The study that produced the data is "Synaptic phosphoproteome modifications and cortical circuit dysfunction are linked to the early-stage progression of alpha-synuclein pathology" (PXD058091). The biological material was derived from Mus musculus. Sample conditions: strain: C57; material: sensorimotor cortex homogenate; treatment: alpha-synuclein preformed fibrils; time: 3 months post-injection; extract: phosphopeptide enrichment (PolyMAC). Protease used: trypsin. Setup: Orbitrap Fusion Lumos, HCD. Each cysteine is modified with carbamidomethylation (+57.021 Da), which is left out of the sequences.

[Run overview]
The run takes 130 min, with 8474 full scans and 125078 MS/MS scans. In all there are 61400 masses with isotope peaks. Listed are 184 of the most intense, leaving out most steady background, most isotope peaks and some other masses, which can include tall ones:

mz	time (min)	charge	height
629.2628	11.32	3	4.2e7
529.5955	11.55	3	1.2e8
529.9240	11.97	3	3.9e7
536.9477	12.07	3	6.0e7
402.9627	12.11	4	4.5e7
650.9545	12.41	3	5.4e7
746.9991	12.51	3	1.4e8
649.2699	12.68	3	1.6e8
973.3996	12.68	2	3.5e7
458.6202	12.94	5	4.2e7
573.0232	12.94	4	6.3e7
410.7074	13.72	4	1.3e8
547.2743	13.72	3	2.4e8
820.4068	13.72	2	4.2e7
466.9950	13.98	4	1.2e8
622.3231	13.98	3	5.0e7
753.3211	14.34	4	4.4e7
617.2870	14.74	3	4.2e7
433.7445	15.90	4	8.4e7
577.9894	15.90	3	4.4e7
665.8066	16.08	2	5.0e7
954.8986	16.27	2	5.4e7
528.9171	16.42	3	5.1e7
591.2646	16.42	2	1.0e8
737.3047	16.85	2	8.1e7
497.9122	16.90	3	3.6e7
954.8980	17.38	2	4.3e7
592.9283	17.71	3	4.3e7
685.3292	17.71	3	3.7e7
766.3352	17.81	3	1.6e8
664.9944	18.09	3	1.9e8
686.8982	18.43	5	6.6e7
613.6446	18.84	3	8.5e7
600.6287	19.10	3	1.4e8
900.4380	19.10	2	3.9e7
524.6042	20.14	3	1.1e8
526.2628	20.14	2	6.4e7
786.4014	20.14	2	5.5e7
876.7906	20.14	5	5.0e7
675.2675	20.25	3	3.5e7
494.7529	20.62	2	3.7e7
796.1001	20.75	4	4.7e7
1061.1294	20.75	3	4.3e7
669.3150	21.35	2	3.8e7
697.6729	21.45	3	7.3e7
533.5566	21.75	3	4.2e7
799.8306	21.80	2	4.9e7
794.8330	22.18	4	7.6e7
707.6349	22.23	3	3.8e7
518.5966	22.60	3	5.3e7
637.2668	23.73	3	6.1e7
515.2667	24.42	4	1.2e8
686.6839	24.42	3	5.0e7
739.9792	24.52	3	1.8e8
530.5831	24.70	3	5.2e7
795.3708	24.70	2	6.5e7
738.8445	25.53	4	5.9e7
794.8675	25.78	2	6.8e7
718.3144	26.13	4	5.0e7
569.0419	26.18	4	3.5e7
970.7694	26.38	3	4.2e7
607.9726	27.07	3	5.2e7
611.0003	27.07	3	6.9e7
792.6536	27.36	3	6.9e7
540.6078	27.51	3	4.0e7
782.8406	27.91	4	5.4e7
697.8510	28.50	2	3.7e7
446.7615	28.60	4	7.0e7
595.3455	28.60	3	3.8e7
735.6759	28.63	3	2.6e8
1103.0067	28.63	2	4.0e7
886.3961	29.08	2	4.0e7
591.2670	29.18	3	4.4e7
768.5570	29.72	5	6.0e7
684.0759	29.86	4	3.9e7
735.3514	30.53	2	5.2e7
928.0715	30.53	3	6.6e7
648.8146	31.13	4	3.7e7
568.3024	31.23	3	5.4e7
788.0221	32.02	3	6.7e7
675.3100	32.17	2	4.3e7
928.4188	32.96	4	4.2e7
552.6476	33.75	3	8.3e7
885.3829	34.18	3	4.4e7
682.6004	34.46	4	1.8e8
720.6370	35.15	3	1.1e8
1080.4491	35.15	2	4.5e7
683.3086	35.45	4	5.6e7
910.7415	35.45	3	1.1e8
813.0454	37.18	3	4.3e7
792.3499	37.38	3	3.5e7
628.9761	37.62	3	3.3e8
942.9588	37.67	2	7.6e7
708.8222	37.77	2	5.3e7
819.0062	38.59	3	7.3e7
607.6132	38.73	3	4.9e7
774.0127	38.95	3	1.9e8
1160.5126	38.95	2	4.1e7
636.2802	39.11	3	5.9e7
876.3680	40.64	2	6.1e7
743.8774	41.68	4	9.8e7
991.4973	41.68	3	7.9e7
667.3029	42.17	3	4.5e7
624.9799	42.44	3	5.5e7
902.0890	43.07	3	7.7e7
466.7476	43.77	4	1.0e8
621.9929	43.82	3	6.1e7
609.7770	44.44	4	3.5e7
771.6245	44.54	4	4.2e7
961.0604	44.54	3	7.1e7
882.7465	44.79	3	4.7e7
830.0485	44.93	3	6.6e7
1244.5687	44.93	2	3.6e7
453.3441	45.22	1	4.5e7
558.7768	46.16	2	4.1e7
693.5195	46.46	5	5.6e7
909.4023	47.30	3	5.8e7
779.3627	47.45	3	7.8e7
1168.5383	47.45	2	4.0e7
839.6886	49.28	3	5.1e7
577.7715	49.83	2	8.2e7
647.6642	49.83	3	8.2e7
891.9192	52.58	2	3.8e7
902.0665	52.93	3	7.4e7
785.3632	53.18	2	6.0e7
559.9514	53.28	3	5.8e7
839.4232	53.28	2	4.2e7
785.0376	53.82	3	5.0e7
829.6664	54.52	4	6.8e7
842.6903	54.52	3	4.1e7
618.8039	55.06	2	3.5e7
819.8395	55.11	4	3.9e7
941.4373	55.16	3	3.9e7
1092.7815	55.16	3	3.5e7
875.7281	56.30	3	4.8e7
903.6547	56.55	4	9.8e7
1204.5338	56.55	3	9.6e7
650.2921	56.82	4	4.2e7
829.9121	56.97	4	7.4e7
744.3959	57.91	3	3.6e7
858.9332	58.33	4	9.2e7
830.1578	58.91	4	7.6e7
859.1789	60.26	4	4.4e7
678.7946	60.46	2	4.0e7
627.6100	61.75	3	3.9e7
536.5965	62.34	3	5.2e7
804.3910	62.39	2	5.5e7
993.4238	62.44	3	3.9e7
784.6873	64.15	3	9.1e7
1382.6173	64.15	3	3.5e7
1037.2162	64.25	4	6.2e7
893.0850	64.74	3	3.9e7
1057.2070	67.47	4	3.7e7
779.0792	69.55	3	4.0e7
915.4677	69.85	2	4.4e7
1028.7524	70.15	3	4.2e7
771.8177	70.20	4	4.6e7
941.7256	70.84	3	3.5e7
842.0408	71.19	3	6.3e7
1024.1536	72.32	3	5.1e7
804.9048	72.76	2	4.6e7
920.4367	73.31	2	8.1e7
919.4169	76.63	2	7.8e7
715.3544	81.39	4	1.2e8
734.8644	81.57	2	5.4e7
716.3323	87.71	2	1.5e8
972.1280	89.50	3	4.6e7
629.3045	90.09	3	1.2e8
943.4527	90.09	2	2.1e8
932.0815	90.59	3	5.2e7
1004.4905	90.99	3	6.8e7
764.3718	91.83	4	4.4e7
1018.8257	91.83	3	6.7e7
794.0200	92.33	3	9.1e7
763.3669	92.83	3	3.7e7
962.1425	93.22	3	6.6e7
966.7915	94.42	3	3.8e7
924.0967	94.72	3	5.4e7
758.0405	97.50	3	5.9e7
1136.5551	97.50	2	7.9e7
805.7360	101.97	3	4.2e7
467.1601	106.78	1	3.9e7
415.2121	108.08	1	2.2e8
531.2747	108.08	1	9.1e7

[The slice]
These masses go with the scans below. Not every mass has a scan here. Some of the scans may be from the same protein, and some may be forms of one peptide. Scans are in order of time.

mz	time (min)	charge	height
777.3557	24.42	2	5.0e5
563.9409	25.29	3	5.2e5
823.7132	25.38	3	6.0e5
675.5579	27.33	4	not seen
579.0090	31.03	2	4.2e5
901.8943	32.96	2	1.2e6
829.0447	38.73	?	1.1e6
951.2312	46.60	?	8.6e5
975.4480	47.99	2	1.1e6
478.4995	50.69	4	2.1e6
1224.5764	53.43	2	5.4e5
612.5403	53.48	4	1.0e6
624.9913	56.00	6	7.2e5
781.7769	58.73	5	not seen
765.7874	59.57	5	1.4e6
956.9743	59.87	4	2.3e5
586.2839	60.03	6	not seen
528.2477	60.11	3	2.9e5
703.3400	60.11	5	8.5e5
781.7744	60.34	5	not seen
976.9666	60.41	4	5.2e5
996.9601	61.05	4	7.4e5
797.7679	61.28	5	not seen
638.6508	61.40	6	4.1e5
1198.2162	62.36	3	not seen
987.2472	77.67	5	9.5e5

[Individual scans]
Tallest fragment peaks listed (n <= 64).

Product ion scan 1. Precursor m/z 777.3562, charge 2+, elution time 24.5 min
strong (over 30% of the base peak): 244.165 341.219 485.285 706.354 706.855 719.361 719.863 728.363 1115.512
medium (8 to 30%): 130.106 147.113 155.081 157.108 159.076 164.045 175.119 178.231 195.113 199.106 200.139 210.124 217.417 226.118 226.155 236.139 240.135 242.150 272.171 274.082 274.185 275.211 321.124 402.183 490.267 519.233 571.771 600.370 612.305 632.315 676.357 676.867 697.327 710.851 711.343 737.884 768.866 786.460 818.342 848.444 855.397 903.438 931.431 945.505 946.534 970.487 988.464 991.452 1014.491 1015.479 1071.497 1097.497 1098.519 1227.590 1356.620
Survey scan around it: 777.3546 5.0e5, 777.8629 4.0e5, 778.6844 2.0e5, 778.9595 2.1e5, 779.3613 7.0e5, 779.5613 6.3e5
Fragment ions:
147.113,y1 +K
244.165,y2 +P
341.219,y3 +P
818.342,b7
931.431,b8 +I
226.155,y2-H2O
991.452,y9-H2O
1115.512,b10-H3PO4
903.438,a8
728.363,precursor-H3PO4++
Sequences that fit:
- RQEMESGITT[Phospho]PPK - 0.70
- RQEMESGIT[Phospho]TPPK - 0.15
Same sequence; the site is what is uncertain.
Protein: Neurofibromin (Nf1, Q04690)

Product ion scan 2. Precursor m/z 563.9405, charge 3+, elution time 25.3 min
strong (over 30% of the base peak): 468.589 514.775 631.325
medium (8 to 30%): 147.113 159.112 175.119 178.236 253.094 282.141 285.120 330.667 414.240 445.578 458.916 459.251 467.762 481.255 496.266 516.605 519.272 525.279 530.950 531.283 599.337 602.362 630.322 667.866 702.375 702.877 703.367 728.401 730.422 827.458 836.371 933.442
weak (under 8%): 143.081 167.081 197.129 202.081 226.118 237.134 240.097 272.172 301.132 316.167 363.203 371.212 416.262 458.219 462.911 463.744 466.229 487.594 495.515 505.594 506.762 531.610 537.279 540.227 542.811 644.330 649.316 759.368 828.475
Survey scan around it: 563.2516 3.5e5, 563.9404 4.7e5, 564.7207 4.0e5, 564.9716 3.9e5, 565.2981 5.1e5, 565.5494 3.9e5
Fragment ions:
175.119,y1 +R
416.262,y3 +QI
602.362,y5 +SV
730.422,y6 +Q
414.240,y7++ +P
599.337,y10++ +DRV
667.866,y11++ +H
445.578,y11+++
702.375,y12-H3PO4++
531.283,precursor-H3PO4+++
702.877,y12-H3PO4++ isotope
Sequences that fit:
- STS[Phospho]HDRVPQSVQIR - 0.75
- S[Phospho]TSHDRVPQSVQIR - 0.20
- ST[Phospho]SHDRVPQSVQIR - 0.05
Same sequence; the site is what is uncertain.
Protein: Rho GTPase-activating protein 21 (Arhgap21, Q6DFV3)

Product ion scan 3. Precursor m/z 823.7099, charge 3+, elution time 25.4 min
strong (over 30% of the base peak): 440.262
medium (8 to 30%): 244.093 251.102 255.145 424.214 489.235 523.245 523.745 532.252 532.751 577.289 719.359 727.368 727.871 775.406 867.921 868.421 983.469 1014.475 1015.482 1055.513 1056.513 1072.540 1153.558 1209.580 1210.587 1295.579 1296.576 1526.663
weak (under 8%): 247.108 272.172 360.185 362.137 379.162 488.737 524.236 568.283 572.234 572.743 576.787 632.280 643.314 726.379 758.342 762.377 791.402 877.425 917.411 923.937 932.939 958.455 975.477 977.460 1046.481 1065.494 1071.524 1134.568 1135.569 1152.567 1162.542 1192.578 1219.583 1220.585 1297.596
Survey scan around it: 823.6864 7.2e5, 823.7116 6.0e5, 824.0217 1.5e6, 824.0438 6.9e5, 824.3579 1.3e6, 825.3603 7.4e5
Fragment ions:
643.314,y6
758.342,y7 +D
958.455,y9 +SL
1055.513,y10 +P
1152.567,y11 +P
576.787,y11++
1209.580,y12 +G
568.283,y5-H2O
1134.568,y11-H2O
719.359,b6-H3PO4
360.185,b6-H3PO4++
424.214,b7-H3PO4++
488.737,b8-H3PO4++
532.252,b9-H3PO4++
572.234,b9-H2O++
1162.542,b10-H3PO4
1219.583,b11-H3PO4
532.751,b9-H3PO4++ isotope
577.289,y11++ isotope
1056.513,y10 isotope
1135.569,y11-H2O isotope
1210.587,y12 isotope
1220.585,b11-H3PO4 isotope
Sequences that fit:
- RQLS[Phospho]HDQESVGPPSLDGQHSSK - 0.90
Protein: Rho GTPase-activating protein 21 (Arhgap21, Q6DFV3)

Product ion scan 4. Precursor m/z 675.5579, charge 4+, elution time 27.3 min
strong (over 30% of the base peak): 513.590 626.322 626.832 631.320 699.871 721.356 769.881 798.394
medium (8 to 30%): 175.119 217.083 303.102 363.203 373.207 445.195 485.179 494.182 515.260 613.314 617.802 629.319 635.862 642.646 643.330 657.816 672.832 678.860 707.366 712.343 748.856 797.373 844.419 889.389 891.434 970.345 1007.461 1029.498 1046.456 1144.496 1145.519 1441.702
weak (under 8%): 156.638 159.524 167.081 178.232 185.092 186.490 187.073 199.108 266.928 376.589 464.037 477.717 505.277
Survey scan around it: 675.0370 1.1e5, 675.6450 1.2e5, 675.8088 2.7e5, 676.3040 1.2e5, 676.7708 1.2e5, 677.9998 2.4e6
Fragment ions:
175.119,y1 +R
707.366,y6
844.419,y7 +H
1029.498,y9 +GQ
515.260,y9++
629.319,y11++ +LD
672.832,y12++ +S
1441.702,y13 +P
721.356,y13++
769.881,y14++ +P
513.590,y14+++
798.394,y15++ +G
891.434,y17++ +SV
712.343,y13-H2O++
494.182,b8-H2O++
167.081,PS-H2O internal
185.092,PS internal
217.083,ES internal
Sequences that fit:
- QLS[Phospho]HDQESVGPPSLDGQHSSKTER - 0.70
- QLSHDQES[Phospho]VGPPSLDGQHSSKTER - 0.20
Same sequence; the site is what is uncertain.
Protein: Rho GTPase-activating protein 21 (Arhgap21, Q6DFV3)

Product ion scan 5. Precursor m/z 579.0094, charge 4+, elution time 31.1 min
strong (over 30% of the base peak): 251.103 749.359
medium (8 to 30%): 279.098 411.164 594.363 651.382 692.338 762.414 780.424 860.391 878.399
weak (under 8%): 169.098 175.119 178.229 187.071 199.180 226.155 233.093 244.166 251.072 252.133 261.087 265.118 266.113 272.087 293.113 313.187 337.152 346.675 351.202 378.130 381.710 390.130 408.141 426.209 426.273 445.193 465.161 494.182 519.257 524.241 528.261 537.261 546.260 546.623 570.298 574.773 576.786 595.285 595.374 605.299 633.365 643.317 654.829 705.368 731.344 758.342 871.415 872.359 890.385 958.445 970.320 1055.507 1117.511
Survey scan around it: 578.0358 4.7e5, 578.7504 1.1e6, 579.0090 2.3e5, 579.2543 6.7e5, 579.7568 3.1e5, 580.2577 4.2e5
Relative to scan 3, this peptide measures about 156.10 Da lighter. Recurring here: that scan's y6, y7, y9, y10 and y11++.
Fragment ions:
643.317,y6
758.342,y7 +D
871.415,y8 +L
958.445,y9 +S
1055.507,y10 +P
528.261,y10++
576.786,y11++ +P
605.299,y12++ +G
654.829,y13++ +V
519.257,y10-H2O++
494.182,b8-H2O++
Sequences that fit:
- QLSHDQES[Phospho]VGPPSLDGQHSSK - 0.55
- QLS[Phospho]HDQESVGPPSLDGQHSSK - 0.35
Same sequence; the site is what is uncertain.
Protein: Rho GTPase-activating protein 21 (Arhgap21, Q6DFV3)

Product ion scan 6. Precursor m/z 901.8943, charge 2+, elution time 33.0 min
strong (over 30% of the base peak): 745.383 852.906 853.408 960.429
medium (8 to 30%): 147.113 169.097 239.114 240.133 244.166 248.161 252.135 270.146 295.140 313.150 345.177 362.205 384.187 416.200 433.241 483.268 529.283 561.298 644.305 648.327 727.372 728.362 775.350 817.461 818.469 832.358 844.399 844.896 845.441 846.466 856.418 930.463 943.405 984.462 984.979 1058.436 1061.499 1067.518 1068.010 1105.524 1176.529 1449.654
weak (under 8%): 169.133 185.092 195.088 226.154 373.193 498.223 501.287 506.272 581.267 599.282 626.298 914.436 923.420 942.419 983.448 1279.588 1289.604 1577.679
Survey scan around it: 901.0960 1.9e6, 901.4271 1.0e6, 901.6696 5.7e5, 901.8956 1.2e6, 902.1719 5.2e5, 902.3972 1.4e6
Fragment ions:
147.113,y1 +K
248.161,y2 +T
362.205,y3 +N
433.241,y4 +A
561.298,y5 +Q
648.327,y6 +S
745.383,y7 +P
930.463,y9 +GQ
1061.499,y10 +M
1176.529,y11 +D
1289.604,y12 +L
345.177,y3-NH3
727.372,y7-H2O
728.362,y7-NH3
856.418,y8-NH3
416.200,b4-H3PO4
529.283,b5-H3PO4
644.305,b6-H3PO4
775.350,b7-H3PO4
960.429,b9-H3PO4
852.906,precursor-H3PO4++
185.092,PS internal
295.140,QPS-H2O internal
313.150,QPS internal
384.187,PSQA internal
599.282,PSQANT internal
Sequences that fit:
- KSMS[Phospho]LDMGQPSQANTK - 0.50
- KS[Phospho]MSLDMGQPSQANTK - 0.45
Same sequence; the site is what is uncertain.
Protein: Neurofibromin (Nf1, Q04690)

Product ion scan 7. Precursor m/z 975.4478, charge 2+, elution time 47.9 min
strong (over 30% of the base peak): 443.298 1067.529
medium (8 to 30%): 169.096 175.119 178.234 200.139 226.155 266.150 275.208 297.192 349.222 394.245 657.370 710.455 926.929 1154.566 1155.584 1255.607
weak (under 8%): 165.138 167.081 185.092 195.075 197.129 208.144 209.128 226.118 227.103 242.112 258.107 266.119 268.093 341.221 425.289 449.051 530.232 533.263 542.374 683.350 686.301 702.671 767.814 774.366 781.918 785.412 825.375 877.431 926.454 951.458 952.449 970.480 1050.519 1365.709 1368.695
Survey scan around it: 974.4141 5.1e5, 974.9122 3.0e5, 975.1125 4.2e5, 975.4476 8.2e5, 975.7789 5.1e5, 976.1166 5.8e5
Fragment ions:
175.119,y1 +R
774.366,y6
970.480,y8 +PV
1067.529,y9 +P
1154.566,y10 +S
1255.607,y11 +T
1368.695,y12 +L
1050.519,y9-NH3
926.454,precursor-H3PO4++
Sequences that fit:
- S[Phospho]ASQGALTSPPVSFNNHR - 0.75
- SAS[Phospho]QGALTSPPVSFNNHR - 0.15
Same sequence; the site is what is uncertain.
Protein: Rho GTPase-activating protein 21 (Arhgap21, Q6DFV3)

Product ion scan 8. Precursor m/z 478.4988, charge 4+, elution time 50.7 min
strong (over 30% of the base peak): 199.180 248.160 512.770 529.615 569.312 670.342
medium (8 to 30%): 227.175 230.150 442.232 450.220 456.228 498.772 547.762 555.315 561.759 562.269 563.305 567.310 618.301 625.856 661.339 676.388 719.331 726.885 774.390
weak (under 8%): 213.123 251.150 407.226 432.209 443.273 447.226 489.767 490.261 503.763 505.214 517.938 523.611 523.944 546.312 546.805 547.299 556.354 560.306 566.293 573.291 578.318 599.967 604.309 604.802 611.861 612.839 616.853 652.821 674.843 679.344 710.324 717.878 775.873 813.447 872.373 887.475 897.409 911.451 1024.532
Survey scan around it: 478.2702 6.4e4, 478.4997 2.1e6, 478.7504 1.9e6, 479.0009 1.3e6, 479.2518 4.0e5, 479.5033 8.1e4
Fragment ions:
248.160,y2 +TK
450.220,y4 +SD
563.305,y5 +I
676.388,y6 +L
813.447,y7 +H
407.226,y7++
562.269,y14+++
599.967,y15+++ +L
227.175,b2 +LL
618.301,b10++
674.843,b11++ +L
230.150,y2-H2O
432.209,y4-H2O
911.451,y8-NH3
456.228,y8-NH3++
443.273,b8-H3PO4++
569.312,b10-H3PO4++
625.856,b11-H3PO4++
199.180,a2
251.150,HL internal
Sequences that fit:
- LLGTRKS[Phospho]FDHLISDTK - 0.70
- LLGT[Phospho]RKSFDHLISDTK - 0.30
Same sequence; the site is what is uncertain.
Protein: Neurofibromin (Nf1, Q04690)

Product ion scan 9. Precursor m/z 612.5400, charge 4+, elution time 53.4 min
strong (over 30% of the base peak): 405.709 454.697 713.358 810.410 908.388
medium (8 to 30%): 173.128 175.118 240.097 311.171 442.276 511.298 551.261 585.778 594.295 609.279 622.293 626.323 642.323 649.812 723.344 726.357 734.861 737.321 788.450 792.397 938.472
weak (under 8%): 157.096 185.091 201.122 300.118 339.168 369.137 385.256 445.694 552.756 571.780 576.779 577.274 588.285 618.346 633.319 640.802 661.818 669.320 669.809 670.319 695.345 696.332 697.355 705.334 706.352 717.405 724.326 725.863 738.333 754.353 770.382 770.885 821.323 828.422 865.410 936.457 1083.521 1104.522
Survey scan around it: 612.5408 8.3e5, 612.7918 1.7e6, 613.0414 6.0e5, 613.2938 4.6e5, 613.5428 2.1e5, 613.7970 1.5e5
Fragment ions:
175.118,y1 +R
385.256,y3 +PL
442.276,y4 +G
609.279,y5 +S[Phospho]
908.388,y8 +PSD
454.697,y8++
551.261,b5
622.293,b6 +A
737.321,b7 +D
865.410,b8 +K
936.457,b9 +A
1083.521,b10 +F
585.778,b11++ +S
642.323,b12++ +I
706.352,b13++ +Q
734.861,b14++ +G
770.382,b15++ +A
511.298,y5-H3PO4
626.323,y6-H3PO4
713.358,y7-H3PO4
810.410,y8-H3PO4
405.709,y8-H3PO4++
445.694,y8-H2O++
938.472,y10-H3PO4
576.779,b11-H2O++
633.319,b12-H2O++
725.863,b14-H2O++
594.295,a6
157.096,PS-CO internal
173.128,SI-CO internal
185.091,PS internal
201.122,SI internal
300.118,PSD internal
770.885,b15++ isotope
Sequences that fit:
- LGDQHADKAFSIQGAPSDS[Phospho]GPLR - 0.99
Protein: Amphiphysin (Amph, Q7TQF7)

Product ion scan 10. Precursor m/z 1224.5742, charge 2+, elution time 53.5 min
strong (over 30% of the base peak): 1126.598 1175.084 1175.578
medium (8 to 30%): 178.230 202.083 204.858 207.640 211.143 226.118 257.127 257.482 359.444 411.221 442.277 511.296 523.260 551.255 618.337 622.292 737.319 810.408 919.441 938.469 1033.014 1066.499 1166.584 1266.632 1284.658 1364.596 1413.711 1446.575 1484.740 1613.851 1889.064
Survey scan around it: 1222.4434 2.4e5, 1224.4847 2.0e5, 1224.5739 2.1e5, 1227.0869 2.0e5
Fragment ions:
442.277,y4
551.255,b5
622.292,b6 +A
737.319,b7 +D
511.296,y5-H3PO4
810.408,y8-H3PO4
938.469,y10-H3PO4
1413.711,y14-H3PO4
1484.740,y15-H3PO4
1066.499,b10-NH3
523.260,a5
1175.084,precursor-H3PO4++
211.143,PL internal
226.118,GAP internal
1175.578,precursor-H3PO4++ isotope
Sequences that fit:
- LGDQHADKAFSIQGAPSDS[Phospho]GPLR selected as M+1 - 0.85
Protein: Amphiphysin (Amph, Q7TQF7)

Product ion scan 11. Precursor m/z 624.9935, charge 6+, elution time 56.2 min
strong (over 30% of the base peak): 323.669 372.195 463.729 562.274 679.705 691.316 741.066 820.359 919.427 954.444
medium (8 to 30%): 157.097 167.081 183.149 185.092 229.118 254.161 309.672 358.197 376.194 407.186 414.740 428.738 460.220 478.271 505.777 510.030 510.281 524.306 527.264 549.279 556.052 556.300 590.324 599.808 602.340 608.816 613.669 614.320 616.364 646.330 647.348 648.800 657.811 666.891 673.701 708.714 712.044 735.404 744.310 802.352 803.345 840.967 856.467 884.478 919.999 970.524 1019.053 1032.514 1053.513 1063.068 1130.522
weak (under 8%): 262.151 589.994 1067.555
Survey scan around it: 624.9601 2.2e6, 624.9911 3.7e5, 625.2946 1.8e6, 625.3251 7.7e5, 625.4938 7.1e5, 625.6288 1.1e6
Fragment ions:
524.306,y10++
616.364,y12++ +LA
666.891,y13++ +T
840.967,y16++ +PNH
884.478,y17++ +S
589.994,y17+++
919.999,y18++ +A
613.669,y18+++
970.524,y19++ +T
647.348,y19+++
1019.053,y20++ +P
679.705,y20+++
708.714,y21+++ +S
741.066,y22+++ +P
1130.522,b10
657.811,b12++ +PS
254.161,y2-H2O
608.816,b12-H3PO4++
648.800,b12-H2O++
590.324,y17+++ isotope
Sequences that fit:
- IAKTPS[Phospho]PPEEPSPLPSPTASPNHTLAPASPAPVRPR - 0.55
- IAKT[Phospho]PSPPEEPSPLPSPTASPNHTLAPASPAPVRPR - 0.30
Same sequence; the site is what is uncertain.
Protein: Amphiphysin (Amph, Q7TQF7)

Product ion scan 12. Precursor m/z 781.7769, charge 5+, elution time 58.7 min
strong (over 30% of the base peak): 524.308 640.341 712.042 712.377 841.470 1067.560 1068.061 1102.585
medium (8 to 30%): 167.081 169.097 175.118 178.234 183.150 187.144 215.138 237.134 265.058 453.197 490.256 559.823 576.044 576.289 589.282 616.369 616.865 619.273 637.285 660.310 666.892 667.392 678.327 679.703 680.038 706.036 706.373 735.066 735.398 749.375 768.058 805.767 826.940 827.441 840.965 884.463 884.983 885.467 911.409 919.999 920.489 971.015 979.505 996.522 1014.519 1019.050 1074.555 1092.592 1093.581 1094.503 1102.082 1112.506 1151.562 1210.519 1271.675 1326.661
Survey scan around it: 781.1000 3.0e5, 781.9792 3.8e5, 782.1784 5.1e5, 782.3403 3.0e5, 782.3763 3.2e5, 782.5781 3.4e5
Fragment ions:
175.118,y1 +R
524.308,y10++
559.823,y11++ +A
616.369,y12++ +L
666.892,y13++ +T
840.965,y16++ +PNH
919.999,y18++ +AS
1019.050,y20++ +PT
679.703,y20+++
1102.082,y22-H3PO4++
660.310,b6-H3PO4
1112.506,b10-H3PO4
616.865,y12++ isotope
667.392,y13++ isotope
680.038,y20+++ isotope
841.470,y16++ isotope
Sequences that fit:
- IAKT[Phospho]PS[Phospho]PPEEPSPLPS[Phospho]PTASPNHTLAPASPAPVRPR - 0.60
- IAKT[Phospho]PSPPEEPS[Phospho]PLPS[Phospho]PTASPNHTLAPASPAPVRPR - 0.10
- IAKT[Phospho]PS[Phospho]PPEEPS[Phospho]PLPSPTASPNHTLAPASPAPVRPR - 0.10
- IAKTPS[Phospho]PPEEPS[Phospho]PLPS[Phospho]PTASPNHTLAPASPAPVRPR - 0.10
Same sequence; the site is what is uncertain.
Protein: Amphiphysin (Amph, Q7TQF7)

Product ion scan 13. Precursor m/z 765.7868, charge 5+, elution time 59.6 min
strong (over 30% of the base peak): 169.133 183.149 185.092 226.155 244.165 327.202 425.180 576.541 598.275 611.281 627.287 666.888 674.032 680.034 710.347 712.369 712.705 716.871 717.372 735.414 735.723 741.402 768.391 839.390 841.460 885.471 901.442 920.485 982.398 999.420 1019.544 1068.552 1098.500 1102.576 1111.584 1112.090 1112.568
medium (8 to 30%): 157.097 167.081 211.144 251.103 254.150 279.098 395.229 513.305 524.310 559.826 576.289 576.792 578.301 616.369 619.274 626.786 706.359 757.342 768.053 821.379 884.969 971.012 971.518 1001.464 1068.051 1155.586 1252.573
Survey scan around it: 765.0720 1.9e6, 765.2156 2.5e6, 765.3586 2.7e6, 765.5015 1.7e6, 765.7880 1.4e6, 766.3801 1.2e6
Fragment ions:
524.310,y10++
559.826,y11++ +A
616.369,y12++ +L
666.888,y13++ +T
735.414,y14++ +H
706.359,y20+++
1001.464,b9
Sequences that fit:
- IAKTPS[Phospho]PPEEPSPLPSPTAS[Phospho]PNHTLAPASPAPVRPR - 0.20
- IAKTPS[Phospho]PPEEPSPLPS[Phospho]PTASPNHTLAPASPAPVRPR - 0.10
- IAKTPS[Phospho]PPEEPS[Phospho]PLPSPTASPNHTLAPASPAPVRPR - 0.10
- IAKT[Phospho]PSPPEEPSPLPSPTAS[Phospho]PNHTLAPASPAPVRPR - 0.05
Same sequence; the site is what is uncertain.
Protein: Amphiphysin (Amph, Q7TQF7), if the peptide is right

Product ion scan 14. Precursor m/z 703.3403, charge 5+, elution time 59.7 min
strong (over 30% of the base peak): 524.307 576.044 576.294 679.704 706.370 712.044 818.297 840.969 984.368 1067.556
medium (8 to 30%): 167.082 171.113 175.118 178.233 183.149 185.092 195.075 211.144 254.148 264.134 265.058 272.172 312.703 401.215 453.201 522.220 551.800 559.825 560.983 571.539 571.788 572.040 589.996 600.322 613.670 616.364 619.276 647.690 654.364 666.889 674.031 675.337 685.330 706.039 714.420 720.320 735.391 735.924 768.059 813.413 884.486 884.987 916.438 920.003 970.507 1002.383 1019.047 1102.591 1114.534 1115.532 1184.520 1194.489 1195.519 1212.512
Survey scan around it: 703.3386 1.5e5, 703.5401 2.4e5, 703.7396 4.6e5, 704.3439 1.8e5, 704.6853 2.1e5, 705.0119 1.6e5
Fragment ions:
175.118,y1 +R
272.172,y2 +P
312.703,y5++ +PVR
524.307,y10++
559.825,y11++ +A
616.364,y12++ +L
666.889,y13++ +T
840.969,y16++ +PNH
560.983,y16+++
884.486,y17++ +S
589.996,y17+++
920.003,y18++ +A
613.670,y18+++
1019.047,y20++ +PT
679.704,y20+++
818.297,b7
1002.383,b9 +PS
1212.512,b11 +PL
720.320,b7-H3PO4
984.368,b9-H2O
1114.534,b11-H3PO4
171.113,a2
1184.520,a11
453.201,PPEE internal
884.987,y17++ isotope
Sequences that fit:
- TPS[Phospho]PPEEPSPLPS[Phospho]PTASPNHTLAPASPAPVRPR - 0.40
- T[Phospho]PSPPEEPSPLPS[Phospho]PTASPNHTLAPASPAPVRPR - 0.30
- TPS[Phospho]PPEEPS[Phospho]PLPSPTASPNHTLAPASPAPVRPR - 0.05
- T[Phospho]PSPPEEPS[Phospho]PLPSPTASPNHTLAPASPAPVRPR - 0.05
Same sequence; the site is what is uncertain.
Protein: Amphiphysin (Amph, Q7TQF7)

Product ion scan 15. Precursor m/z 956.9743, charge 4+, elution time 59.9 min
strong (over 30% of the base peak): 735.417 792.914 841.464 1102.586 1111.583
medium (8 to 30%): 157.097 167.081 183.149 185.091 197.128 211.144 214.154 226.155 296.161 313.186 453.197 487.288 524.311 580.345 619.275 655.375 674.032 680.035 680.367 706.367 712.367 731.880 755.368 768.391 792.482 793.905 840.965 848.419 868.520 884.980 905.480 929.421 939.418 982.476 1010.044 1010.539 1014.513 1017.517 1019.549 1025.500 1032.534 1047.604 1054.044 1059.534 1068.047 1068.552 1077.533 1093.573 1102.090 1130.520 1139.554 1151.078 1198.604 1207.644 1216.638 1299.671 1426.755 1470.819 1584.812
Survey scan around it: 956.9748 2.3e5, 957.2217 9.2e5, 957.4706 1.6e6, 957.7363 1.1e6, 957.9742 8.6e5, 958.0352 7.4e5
Fragment ions:
792.482,y7
1047.604,y10 +PAS
524.311,y10++
735.417,y14++
840.965,y16++ +PN
706.367,y20+++
1151.078,y22++ +PS
1207.644,y23++ +L
1299.671,y25++ +SP
1017.517,y29+++
1130.520,b10
1010.044,y20-H3PO4++
1093.573,y21-H2O++
1102.090,y22-H3PO4++
1198.604,y23-H2O++
580.345,b6-H3PO4
1032.534,b10-H3PO4
1216.638,b12-H3PO4
1426.755,b14-H3PO4
1010.539,y20-H3PO4++ isotope
Sequences that fit:
- IAKTPS[Phospho]PPEEPSPLPSPTAS[Phospho]PNHTLAPASPAPVRPR - 0.45
- IAKT[Phospho]PSPPEEPSPLPSPTAS[Phospho]PNHTLAPASPAPVRPR - 0.25
- IAKTPS[Phospho]PPEEPSPLPS[Phospho]PTASPNHTLAPASPAPVRPR - 0.05
- IAKTPS[Phospho]PPEEPSPLPSPT[Phospho]ASPNHTLAPASPAPVRPR - 0.05
Same sequence; the site is what is uncertain.
Protein: Amphiphysin (Amph, Q7TQF7), if the peptide is right

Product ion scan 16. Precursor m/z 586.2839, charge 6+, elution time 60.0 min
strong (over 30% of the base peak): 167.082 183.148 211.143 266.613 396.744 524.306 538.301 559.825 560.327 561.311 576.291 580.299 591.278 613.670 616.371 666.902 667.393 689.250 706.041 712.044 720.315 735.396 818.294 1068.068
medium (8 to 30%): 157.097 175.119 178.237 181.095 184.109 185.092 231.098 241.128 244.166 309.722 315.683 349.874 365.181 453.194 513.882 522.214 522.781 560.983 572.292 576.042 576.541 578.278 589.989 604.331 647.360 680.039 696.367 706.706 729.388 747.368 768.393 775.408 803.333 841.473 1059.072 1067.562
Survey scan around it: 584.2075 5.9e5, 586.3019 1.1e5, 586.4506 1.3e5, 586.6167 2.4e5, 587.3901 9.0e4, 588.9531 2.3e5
Fragment ions:
175.119,y1 +R
396.744,y7++
524.306,y10++ +PAS
349.874,y10+++
559.825,y11++ +A
616.371,y12++ +L
666.902,y13++ +T
560.983,y16+++ +PNH
689.250,b6
818.294,b7 +E
181.095,b2-H3PO4
365.181,b4-H3PO4
591.278,b6-H3PO4
720.315,b7-H3PO4
Sequences that fit:
- T[Phospho]PSPPEEPSPLPSPTAS[Phospho]PNHTLAPASPAPVRPR - 0.25
- T[Phospho]PSPPEEPSPLPS[Phospho]PTASPNHTLAPASPAPVRPR - 0.20
- TPS[Phospho]PPEEPSPLPSPTAS[Phospho]PNHTLAPASPAPVRPR - 0.15
- T[Phospho]PSPPEEPS[Phospho]PLPSPTASPNHTLAPASPAPVRPR - 0.10
Same sequence; the site is what is uncertain.
Protein: Amphiphysin (Amph, Q7TQF7), if the peptide is right

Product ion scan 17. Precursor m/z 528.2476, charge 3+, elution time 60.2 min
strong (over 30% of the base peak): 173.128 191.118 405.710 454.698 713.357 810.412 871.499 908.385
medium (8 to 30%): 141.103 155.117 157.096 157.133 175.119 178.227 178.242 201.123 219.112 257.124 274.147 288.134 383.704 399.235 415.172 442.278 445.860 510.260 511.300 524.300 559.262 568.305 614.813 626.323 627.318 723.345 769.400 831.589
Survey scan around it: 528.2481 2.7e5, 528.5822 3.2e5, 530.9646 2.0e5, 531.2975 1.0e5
Relative to scan 9, this peptide measures about 864.41 Da lighter. The peaks in common include scan 9's y1, y4, y8 and y8++. Moved by the same mass: that scan's b10 to 219.112 (b2 here).
Fragment ions:
175.119,y1 +R
442.278,y4 +GPL
908.385,y8
454.698,y8++
219.112,b2 +AF
511.300,y5-H3PO4
626.323,y6-H3PO4
713.357,y7-H3PO4
810.412,y8-H3PO4
405.710,y8-H3PO4++
288.134,b3-H2O
191.118,a2
173.128,SI-CO internal
201.123,SI internal
257.124,QGA internal
Sequences that fit:
- AFSIQGAPSDS[Phospho]GPLR - 0.98
Protein: Amphiphysin (Amph, Q7TQF7)

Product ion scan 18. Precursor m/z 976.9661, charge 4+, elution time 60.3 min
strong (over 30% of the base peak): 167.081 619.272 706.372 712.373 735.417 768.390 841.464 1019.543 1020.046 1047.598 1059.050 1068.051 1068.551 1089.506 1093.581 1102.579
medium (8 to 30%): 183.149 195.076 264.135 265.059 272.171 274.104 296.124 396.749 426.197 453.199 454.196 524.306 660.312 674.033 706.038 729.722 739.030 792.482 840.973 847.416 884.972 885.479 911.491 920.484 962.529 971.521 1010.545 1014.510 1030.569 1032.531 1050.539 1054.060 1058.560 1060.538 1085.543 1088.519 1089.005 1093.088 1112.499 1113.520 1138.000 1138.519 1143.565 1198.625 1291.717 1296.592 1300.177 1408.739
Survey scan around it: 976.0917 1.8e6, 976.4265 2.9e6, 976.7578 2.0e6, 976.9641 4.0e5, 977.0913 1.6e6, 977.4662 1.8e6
Fragment ions:
272.171,y2 +PR
792.482,y7
396.749,y7++
1047.598,y10 +PAS
524.306,y10++
735.417,y14++
840.973,y16++ +PN
1059.050,y20++
706.372,y20+++
1030.569,y10-NH3
1050.539,y20-NH3++
1198.625,y23-H2O++
660.312,b6-H3PO4
1112.499,b10-H3PO4
1296.592,b12-H3PO4
453.199,PPEE internal
Sequences that fit:
- IAKT[Phospho]PS[Phospho]PPEEPSPLPSPTAS[Phospho]PNHTLAPASPAPVRPR - 0.30
- IAKT[Phospho]PS[Phospho]PPEEPSPLPS[Phospho]PTASPNHTLAPASPAPVRPR - 0.15
- IAKTPS[Phospho]PPEEPSPLPS[Phospho]PTAS[Phospho]PNHTLAPASPAPVRPR - 0.10
- IAKT[Phospho]PSPPEEPSPLPS[Phospho]PTAS[Phospho]PNHTLAPASPAPVRPR - 0.10
Same sequence; the site is what is uncertain.
Protein: Amphiphysin (Amph, Q7TQF7), if the peptide is right

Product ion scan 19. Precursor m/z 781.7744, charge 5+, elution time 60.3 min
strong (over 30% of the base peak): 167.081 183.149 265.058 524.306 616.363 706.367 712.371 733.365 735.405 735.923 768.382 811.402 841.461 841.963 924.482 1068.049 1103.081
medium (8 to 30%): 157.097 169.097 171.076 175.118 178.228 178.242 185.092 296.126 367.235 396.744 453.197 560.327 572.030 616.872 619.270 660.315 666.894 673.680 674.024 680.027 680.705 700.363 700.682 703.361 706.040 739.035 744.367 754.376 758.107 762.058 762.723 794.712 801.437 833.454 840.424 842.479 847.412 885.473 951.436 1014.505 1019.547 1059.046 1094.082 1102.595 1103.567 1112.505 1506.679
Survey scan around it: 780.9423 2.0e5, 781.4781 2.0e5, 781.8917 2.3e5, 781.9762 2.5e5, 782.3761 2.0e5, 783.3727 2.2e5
Fragment ions:
175.118,y1 +R
396.744,y7++
524.306,y10++ +PAS
616.363,y12++ +LA
666.894,y13++ +T
924.482,y17++
1059.046,y20++ +PTA
706.367,y20+++
660.315,b6-H3PO4
1112.505,b10-H3PO4
453.197,PPEE internal
Sequences that fit:
- IAKT[Phospho]PS[Phospho]PPEEPSPLPSPTAS[Phospho]PNHTLAPASPAPVRPR - 0.50
- IAKT[Phospho]PS[Phospho]PPEEPSPLPS[Phospho]PTASPNHTLAPASPAPVRPR - 0.05
Same sequence; the site is what is uncertain.
Protein: Amphiphysin (Amph, Q7TQF7), if the peptide is right

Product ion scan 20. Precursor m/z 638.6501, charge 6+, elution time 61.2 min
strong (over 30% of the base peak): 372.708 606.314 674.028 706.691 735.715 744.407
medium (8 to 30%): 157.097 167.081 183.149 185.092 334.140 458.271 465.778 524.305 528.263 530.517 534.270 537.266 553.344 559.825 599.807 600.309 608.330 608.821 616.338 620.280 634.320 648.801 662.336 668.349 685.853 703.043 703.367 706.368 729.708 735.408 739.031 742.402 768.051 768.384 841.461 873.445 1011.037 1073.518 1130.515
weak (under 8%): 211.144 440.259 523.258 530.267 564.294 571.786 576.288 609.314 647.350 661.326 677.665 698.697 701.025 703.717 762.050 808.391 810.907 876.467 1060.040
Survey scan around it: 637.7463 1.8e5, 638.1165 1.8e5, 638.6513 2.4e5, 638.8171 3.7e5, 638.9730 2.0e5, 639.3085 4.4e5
Fragment ions:
440.259,y8++
524.305,y10++ +PA
559.825,y11++ +A
841.461,y16++
1130.515,b10
876.467,y17-NH3++
1011.037,y20-NH3++
648.801,b12-H3PO4++
Sequences that fit:
- IAKTPS[Phospho]PPEEPS[Phospho]PLPSPTASPN[Deamidated]HTLAPASPAPVRPR selected as M+1 - 0.50
Protein: Amphiphysin (Amph, Q7TQF7), if the peptide is right

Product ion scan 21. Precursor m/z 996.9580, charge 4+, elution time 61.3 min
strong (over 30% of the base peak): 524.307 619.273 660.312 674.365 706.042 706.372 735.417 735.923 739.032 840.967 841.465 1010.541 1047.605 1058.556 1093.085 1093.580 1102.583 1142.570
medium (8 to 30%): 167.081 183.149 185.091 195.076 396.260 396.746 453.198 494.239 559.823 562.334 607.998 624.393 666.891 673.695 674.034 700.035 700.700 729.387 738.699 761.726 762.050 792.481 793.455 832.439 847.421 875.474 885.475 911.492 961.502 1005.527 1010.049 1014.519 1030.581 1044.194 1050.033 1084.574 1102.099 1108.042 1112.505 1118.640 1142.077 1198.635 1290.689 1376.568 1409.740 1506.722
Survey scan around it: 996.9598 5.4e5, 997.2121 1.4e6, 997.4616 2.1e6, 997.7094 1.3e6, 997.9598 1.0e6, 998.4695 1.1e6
Fragment ions:
624.393,y5
792.481,y7 +PA
396.746,y7++
1047.605,y10 +PAS
524.307,y10++
1118.640,y11 +A
559.823,y11++
666.891,y13++ +TL
735.417,y14++ +H
840.967,y16++ +PN
494.239,b4
1030.581,y10-NH3
875.474,y17-H3PO4++
1010.049,y20-H3PO4++
1050.033,y20-H2O++
1142.077,y22-H3PO4++
396.260,b4-H3PO4
660.312,b6-H3PO4
1112.505,b10-H3PO4
1506.722,b14-H3PO4
453.198,PPEE internal
735.923,y14++ isotope
841.465,y16++ isotope
1142.570,y22-H3PO4++ isotope
Sequences that fit:
- IAKT[Phospho]PS[Phospho]PPEEPSPLPS[Phospho]PTAS[Phospho]PNHTLAPASPAPVRPR - 0.65
- IAKT[Phospho]PS[Phospho]PPEEPS[Phospho]PLPSPTAS[Phospho]PNHTLAPASPAPVRPR - 0.15
- IAKT[Phospho]PS[Phospho]PPEEPSPLPSPT[Phospho]AS[Phospho]PNHTLAPASPAPVRPR - 0.05
Same sequence; the site is what is uncertain.
Protein: Amphiphysin (Amph, Q7TQF7)

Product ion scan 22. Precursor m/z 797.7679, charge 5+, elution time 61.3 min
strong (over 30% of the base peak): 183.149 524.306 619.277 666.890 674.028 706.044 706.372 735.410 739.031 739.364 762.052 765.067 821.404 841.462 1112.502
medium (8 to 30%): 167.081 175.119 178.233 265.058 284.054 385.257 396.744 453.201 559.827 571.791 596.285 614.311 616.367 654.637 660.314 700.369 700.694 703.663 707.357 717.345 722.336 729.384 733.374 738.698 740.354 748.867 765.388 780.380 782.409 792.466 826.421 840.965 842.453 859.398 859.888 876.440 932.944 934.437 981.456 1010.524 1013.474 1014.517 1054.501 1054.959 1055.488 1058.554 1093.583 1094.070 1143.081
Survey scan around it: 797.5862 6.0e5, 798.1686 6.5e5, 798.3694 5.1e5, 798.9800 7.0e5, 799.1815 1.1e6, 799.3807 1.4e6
Fragment ions:
175.119,y1 +R
396.744,y7++
524.306,y10++ +PAS
559.827,y11++ +A
616.367,y12++ +L
666.890,y13++ +T
735.410,y14++ +H
840.965,y16++ +PN
1010.524,y19++ +TAS[Phospho]
660.314,b6-H3PO4
1112.502,b10-H3PO4
453.201,PPEE internal
841.462,y16++ isotope
Sequences that fit:
- IAKT[Phospho]PS[Phospho]PPEEPSPLPS[Phospho]PTAS[Phospho]PNHTLAPASPAPVRPR - 0.25
- IAKT[Phospho]PS[Phospho]PPEEPS[Phospho]PLPSPTAS[Phospho]PNHTLAPASPAPVRPR - 0.25
- IAKT[Phospho]PS[Phospho]PPEEPS[Phospho]PLPS[Phospho]PTASPNHTLAPASPAPVRPR - 0.20
Same sequence; the site is what is uncertain.
Protein: Amphiphysin (Amph, Q7TQF7), if the peptide is right

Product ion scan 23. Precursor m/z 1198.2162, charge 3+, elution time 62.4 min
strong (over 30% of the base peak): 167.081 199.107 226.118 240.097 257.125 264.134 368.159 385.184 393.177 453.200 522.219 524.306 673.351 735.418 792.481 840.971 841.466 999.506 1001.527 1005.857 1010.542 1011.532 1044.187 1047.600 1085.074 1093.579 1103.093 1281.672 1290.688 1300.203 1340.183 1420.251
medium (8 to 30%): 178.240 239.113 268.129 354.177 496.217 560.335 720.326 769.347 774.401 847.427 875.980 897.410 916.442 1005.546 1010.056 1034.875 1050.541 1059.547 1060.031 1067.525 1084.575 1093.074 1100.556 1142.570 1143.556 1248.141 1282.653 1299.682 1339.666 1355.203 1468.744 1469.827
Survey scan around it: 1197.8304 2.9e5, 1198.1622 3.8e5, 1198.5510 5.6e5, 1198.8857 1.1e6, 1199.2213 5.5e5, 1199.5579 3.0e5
Fragment ions:
792.481,y7
1047.600,y10 +PAS
524.306,y10++
1469.827,y14
735.418,y14++
840.971,y16++ +PN
199.107,b2 +TP
1010.056,y20-H3PO4++
1142.570,y22-NH3++
268.129,b3-H3PO4
720.326,b7-H3PO4
Sequences that fit:
- TPS[Phospho]PPEEPS[Phospho]PLPSPTAS[Phospho]PNHTLAPASPAPVRPR - 0.30
- TPS[Phospho]PPEEPSPLPS[Phospho]PTAS[Phospho]PNHTLAPASPAPVRPR - 0.30
- TPS[Phospho]PPEEPS[Phospho]PLPS[Phospho]PTASPNHTLAPASPAPVRPR - 0.05
- TPS[Phospho]PPEEPSPLPS[Phospho]PT[Phospho]ASPNHTLAPASPAPVRPR - 0.05
Same sequence; the site is what is uncertain.
Protein: Amphiphysin (Amph, Q7TQF7), if the peptide is right

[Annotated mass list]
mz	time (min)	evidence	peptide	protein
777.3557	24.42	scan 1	RQEMESGITT[Phospho]PPK (site uncertain)	Nf1
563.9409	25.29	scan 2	STS[Phospho]HDRVPQSVQIR (site uncertain)	Arhgap21
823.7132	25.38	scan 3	RQLS[Phospho]HDQESVGPPSLDGQHSSK	Arhgap21
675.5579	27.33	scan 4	QLS[Phospho]HDQESVGPPSLDGQHSSKTER (site uncertain)	Arhgap21
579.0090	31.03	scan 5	QLSHDQES[Phospho]VGPPSLDGQHSSK (site uncertain)	Arhgap21
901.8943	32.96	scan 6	KSMS[Phospho]LDMGQPSQANTK (site uncertain)	Nf1
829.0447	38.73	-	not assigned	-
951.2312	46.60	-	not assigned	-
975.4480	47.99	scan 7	S[Phospho]ASQGALTSPPVSFNNHR (site uncertain)	Arhgap21
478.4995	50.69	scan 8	LLGTRKS[Phospho]FDHLISDTK (site uncertain)	Nf1
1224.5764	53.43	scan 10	LGDQHADKAFSIQGAPSDS[Phospho]GPLR selected as M+1	Amph
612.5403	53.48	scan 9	LGDQHADKAFSIQGAPSDS[Phospho]GPLR	Amph
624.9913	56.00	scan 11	IAKTPS[Phospho]PPEEPSPLPSPTASPNHTLAPASPAPVRPR (site uncertain)	Amph
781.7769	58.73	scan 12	IAKT[Phospho]PS[Phospho]PPEEPSPLPS[Phospho]PTASPNHTLAPASPAPVRPR (site uncertain)	Amph
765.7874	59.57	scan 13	IAKTPS[Phospho]PPEEPSPLPSPTAS[Phospho]PNHTLAPASPAPVRPR (only a guess)	Amph, if the peptide is right
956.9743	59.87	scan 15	IAKTPS[Phospho]PPEEPSPLPSPTAS[Phospho]PNHTLAPASPAPVRPR (only a guess)	Amph, if the peptide is right
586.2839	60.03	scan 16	T[Phospho]PSPPEEPSPLPSPTAS[Phospho]PNHTLAPASPAPVRPR (only a guess)	Amph, if the peptide is right
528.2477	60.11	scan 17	AFSIQGAPSDS[Phospho]GPLR	Amph
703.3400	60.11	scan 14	TPS[Phospho]PPEEPSPLPS[Phospho]PTASPNHTLAPASPAPVRPR (site uncertain)	Amph
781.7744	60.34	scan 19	IAKT[Phospho]PS[Phospho]PPEEPSPLPSPTAS[Phospho]PNHTLAPASPAPVRPR (only a guess)	Amph, if the peptide is right
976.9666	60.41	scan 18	IAKT[Phospho]PS[Phospho]PPEEPSPLPSPTAS[Phospho]PNHTLAPASPAPVRPR (only a guess)	Amph, if the peptide is right
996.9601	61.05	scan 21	IAKT[Phospho]PS[Phospho]PPEEPSPLPS[Phospho]PTAS[Phospho]PNHTLAPASPAPVRPR (site uncertain)	Amph
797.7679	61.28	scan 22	IAKT[Phospho]PS[Phospho]PPEEPSPLPS[Phospho]PTAS[Phospho]PNHTLAPASPAPVRPR (only a guess)	Amph, if the peptide is right
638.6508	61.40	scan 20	IAKTPS[Phospho]PPEEPS[Phospho]PLPSPTASPN[Deamidated]HTLAPASPAPVRPR selected as M+1 (only a guess)	Amph, if the peptide is right
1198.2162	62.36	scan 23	TPS[Phospho]PPEEPS[Phospho]PLPSPTAS[Phospho]PNHTLAPASPAPVRPR (only a guess)	Amph, if the peptide is right
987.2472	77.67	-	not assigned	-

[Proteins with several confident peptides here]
- Scans 1, 6 and 8: 3 peptides of Neurofibromin (Nf1, Q04690). These scans cover residues 2522-2537, 2539-2554 and 2558-2570 of its 2841 residues.
- Scans 2, 3, 4, 5 and 7: 5 peptides of Rho GTPase-activating protein 21 (Arhgap21, Q6DFV3). These scans cover residues 436-449, 470-487 and 848-872 of its 1945 residues.
- Scans 9, 10, 11, 12, 14, 17 and 21: 4 peptides of Amphiphysin (Amph, Q7TQF7). These scans cover residues 234-292 of its 686 residues. Scans 13, 15, 16, 18, 19, 20, 22 and 23 may belong here too.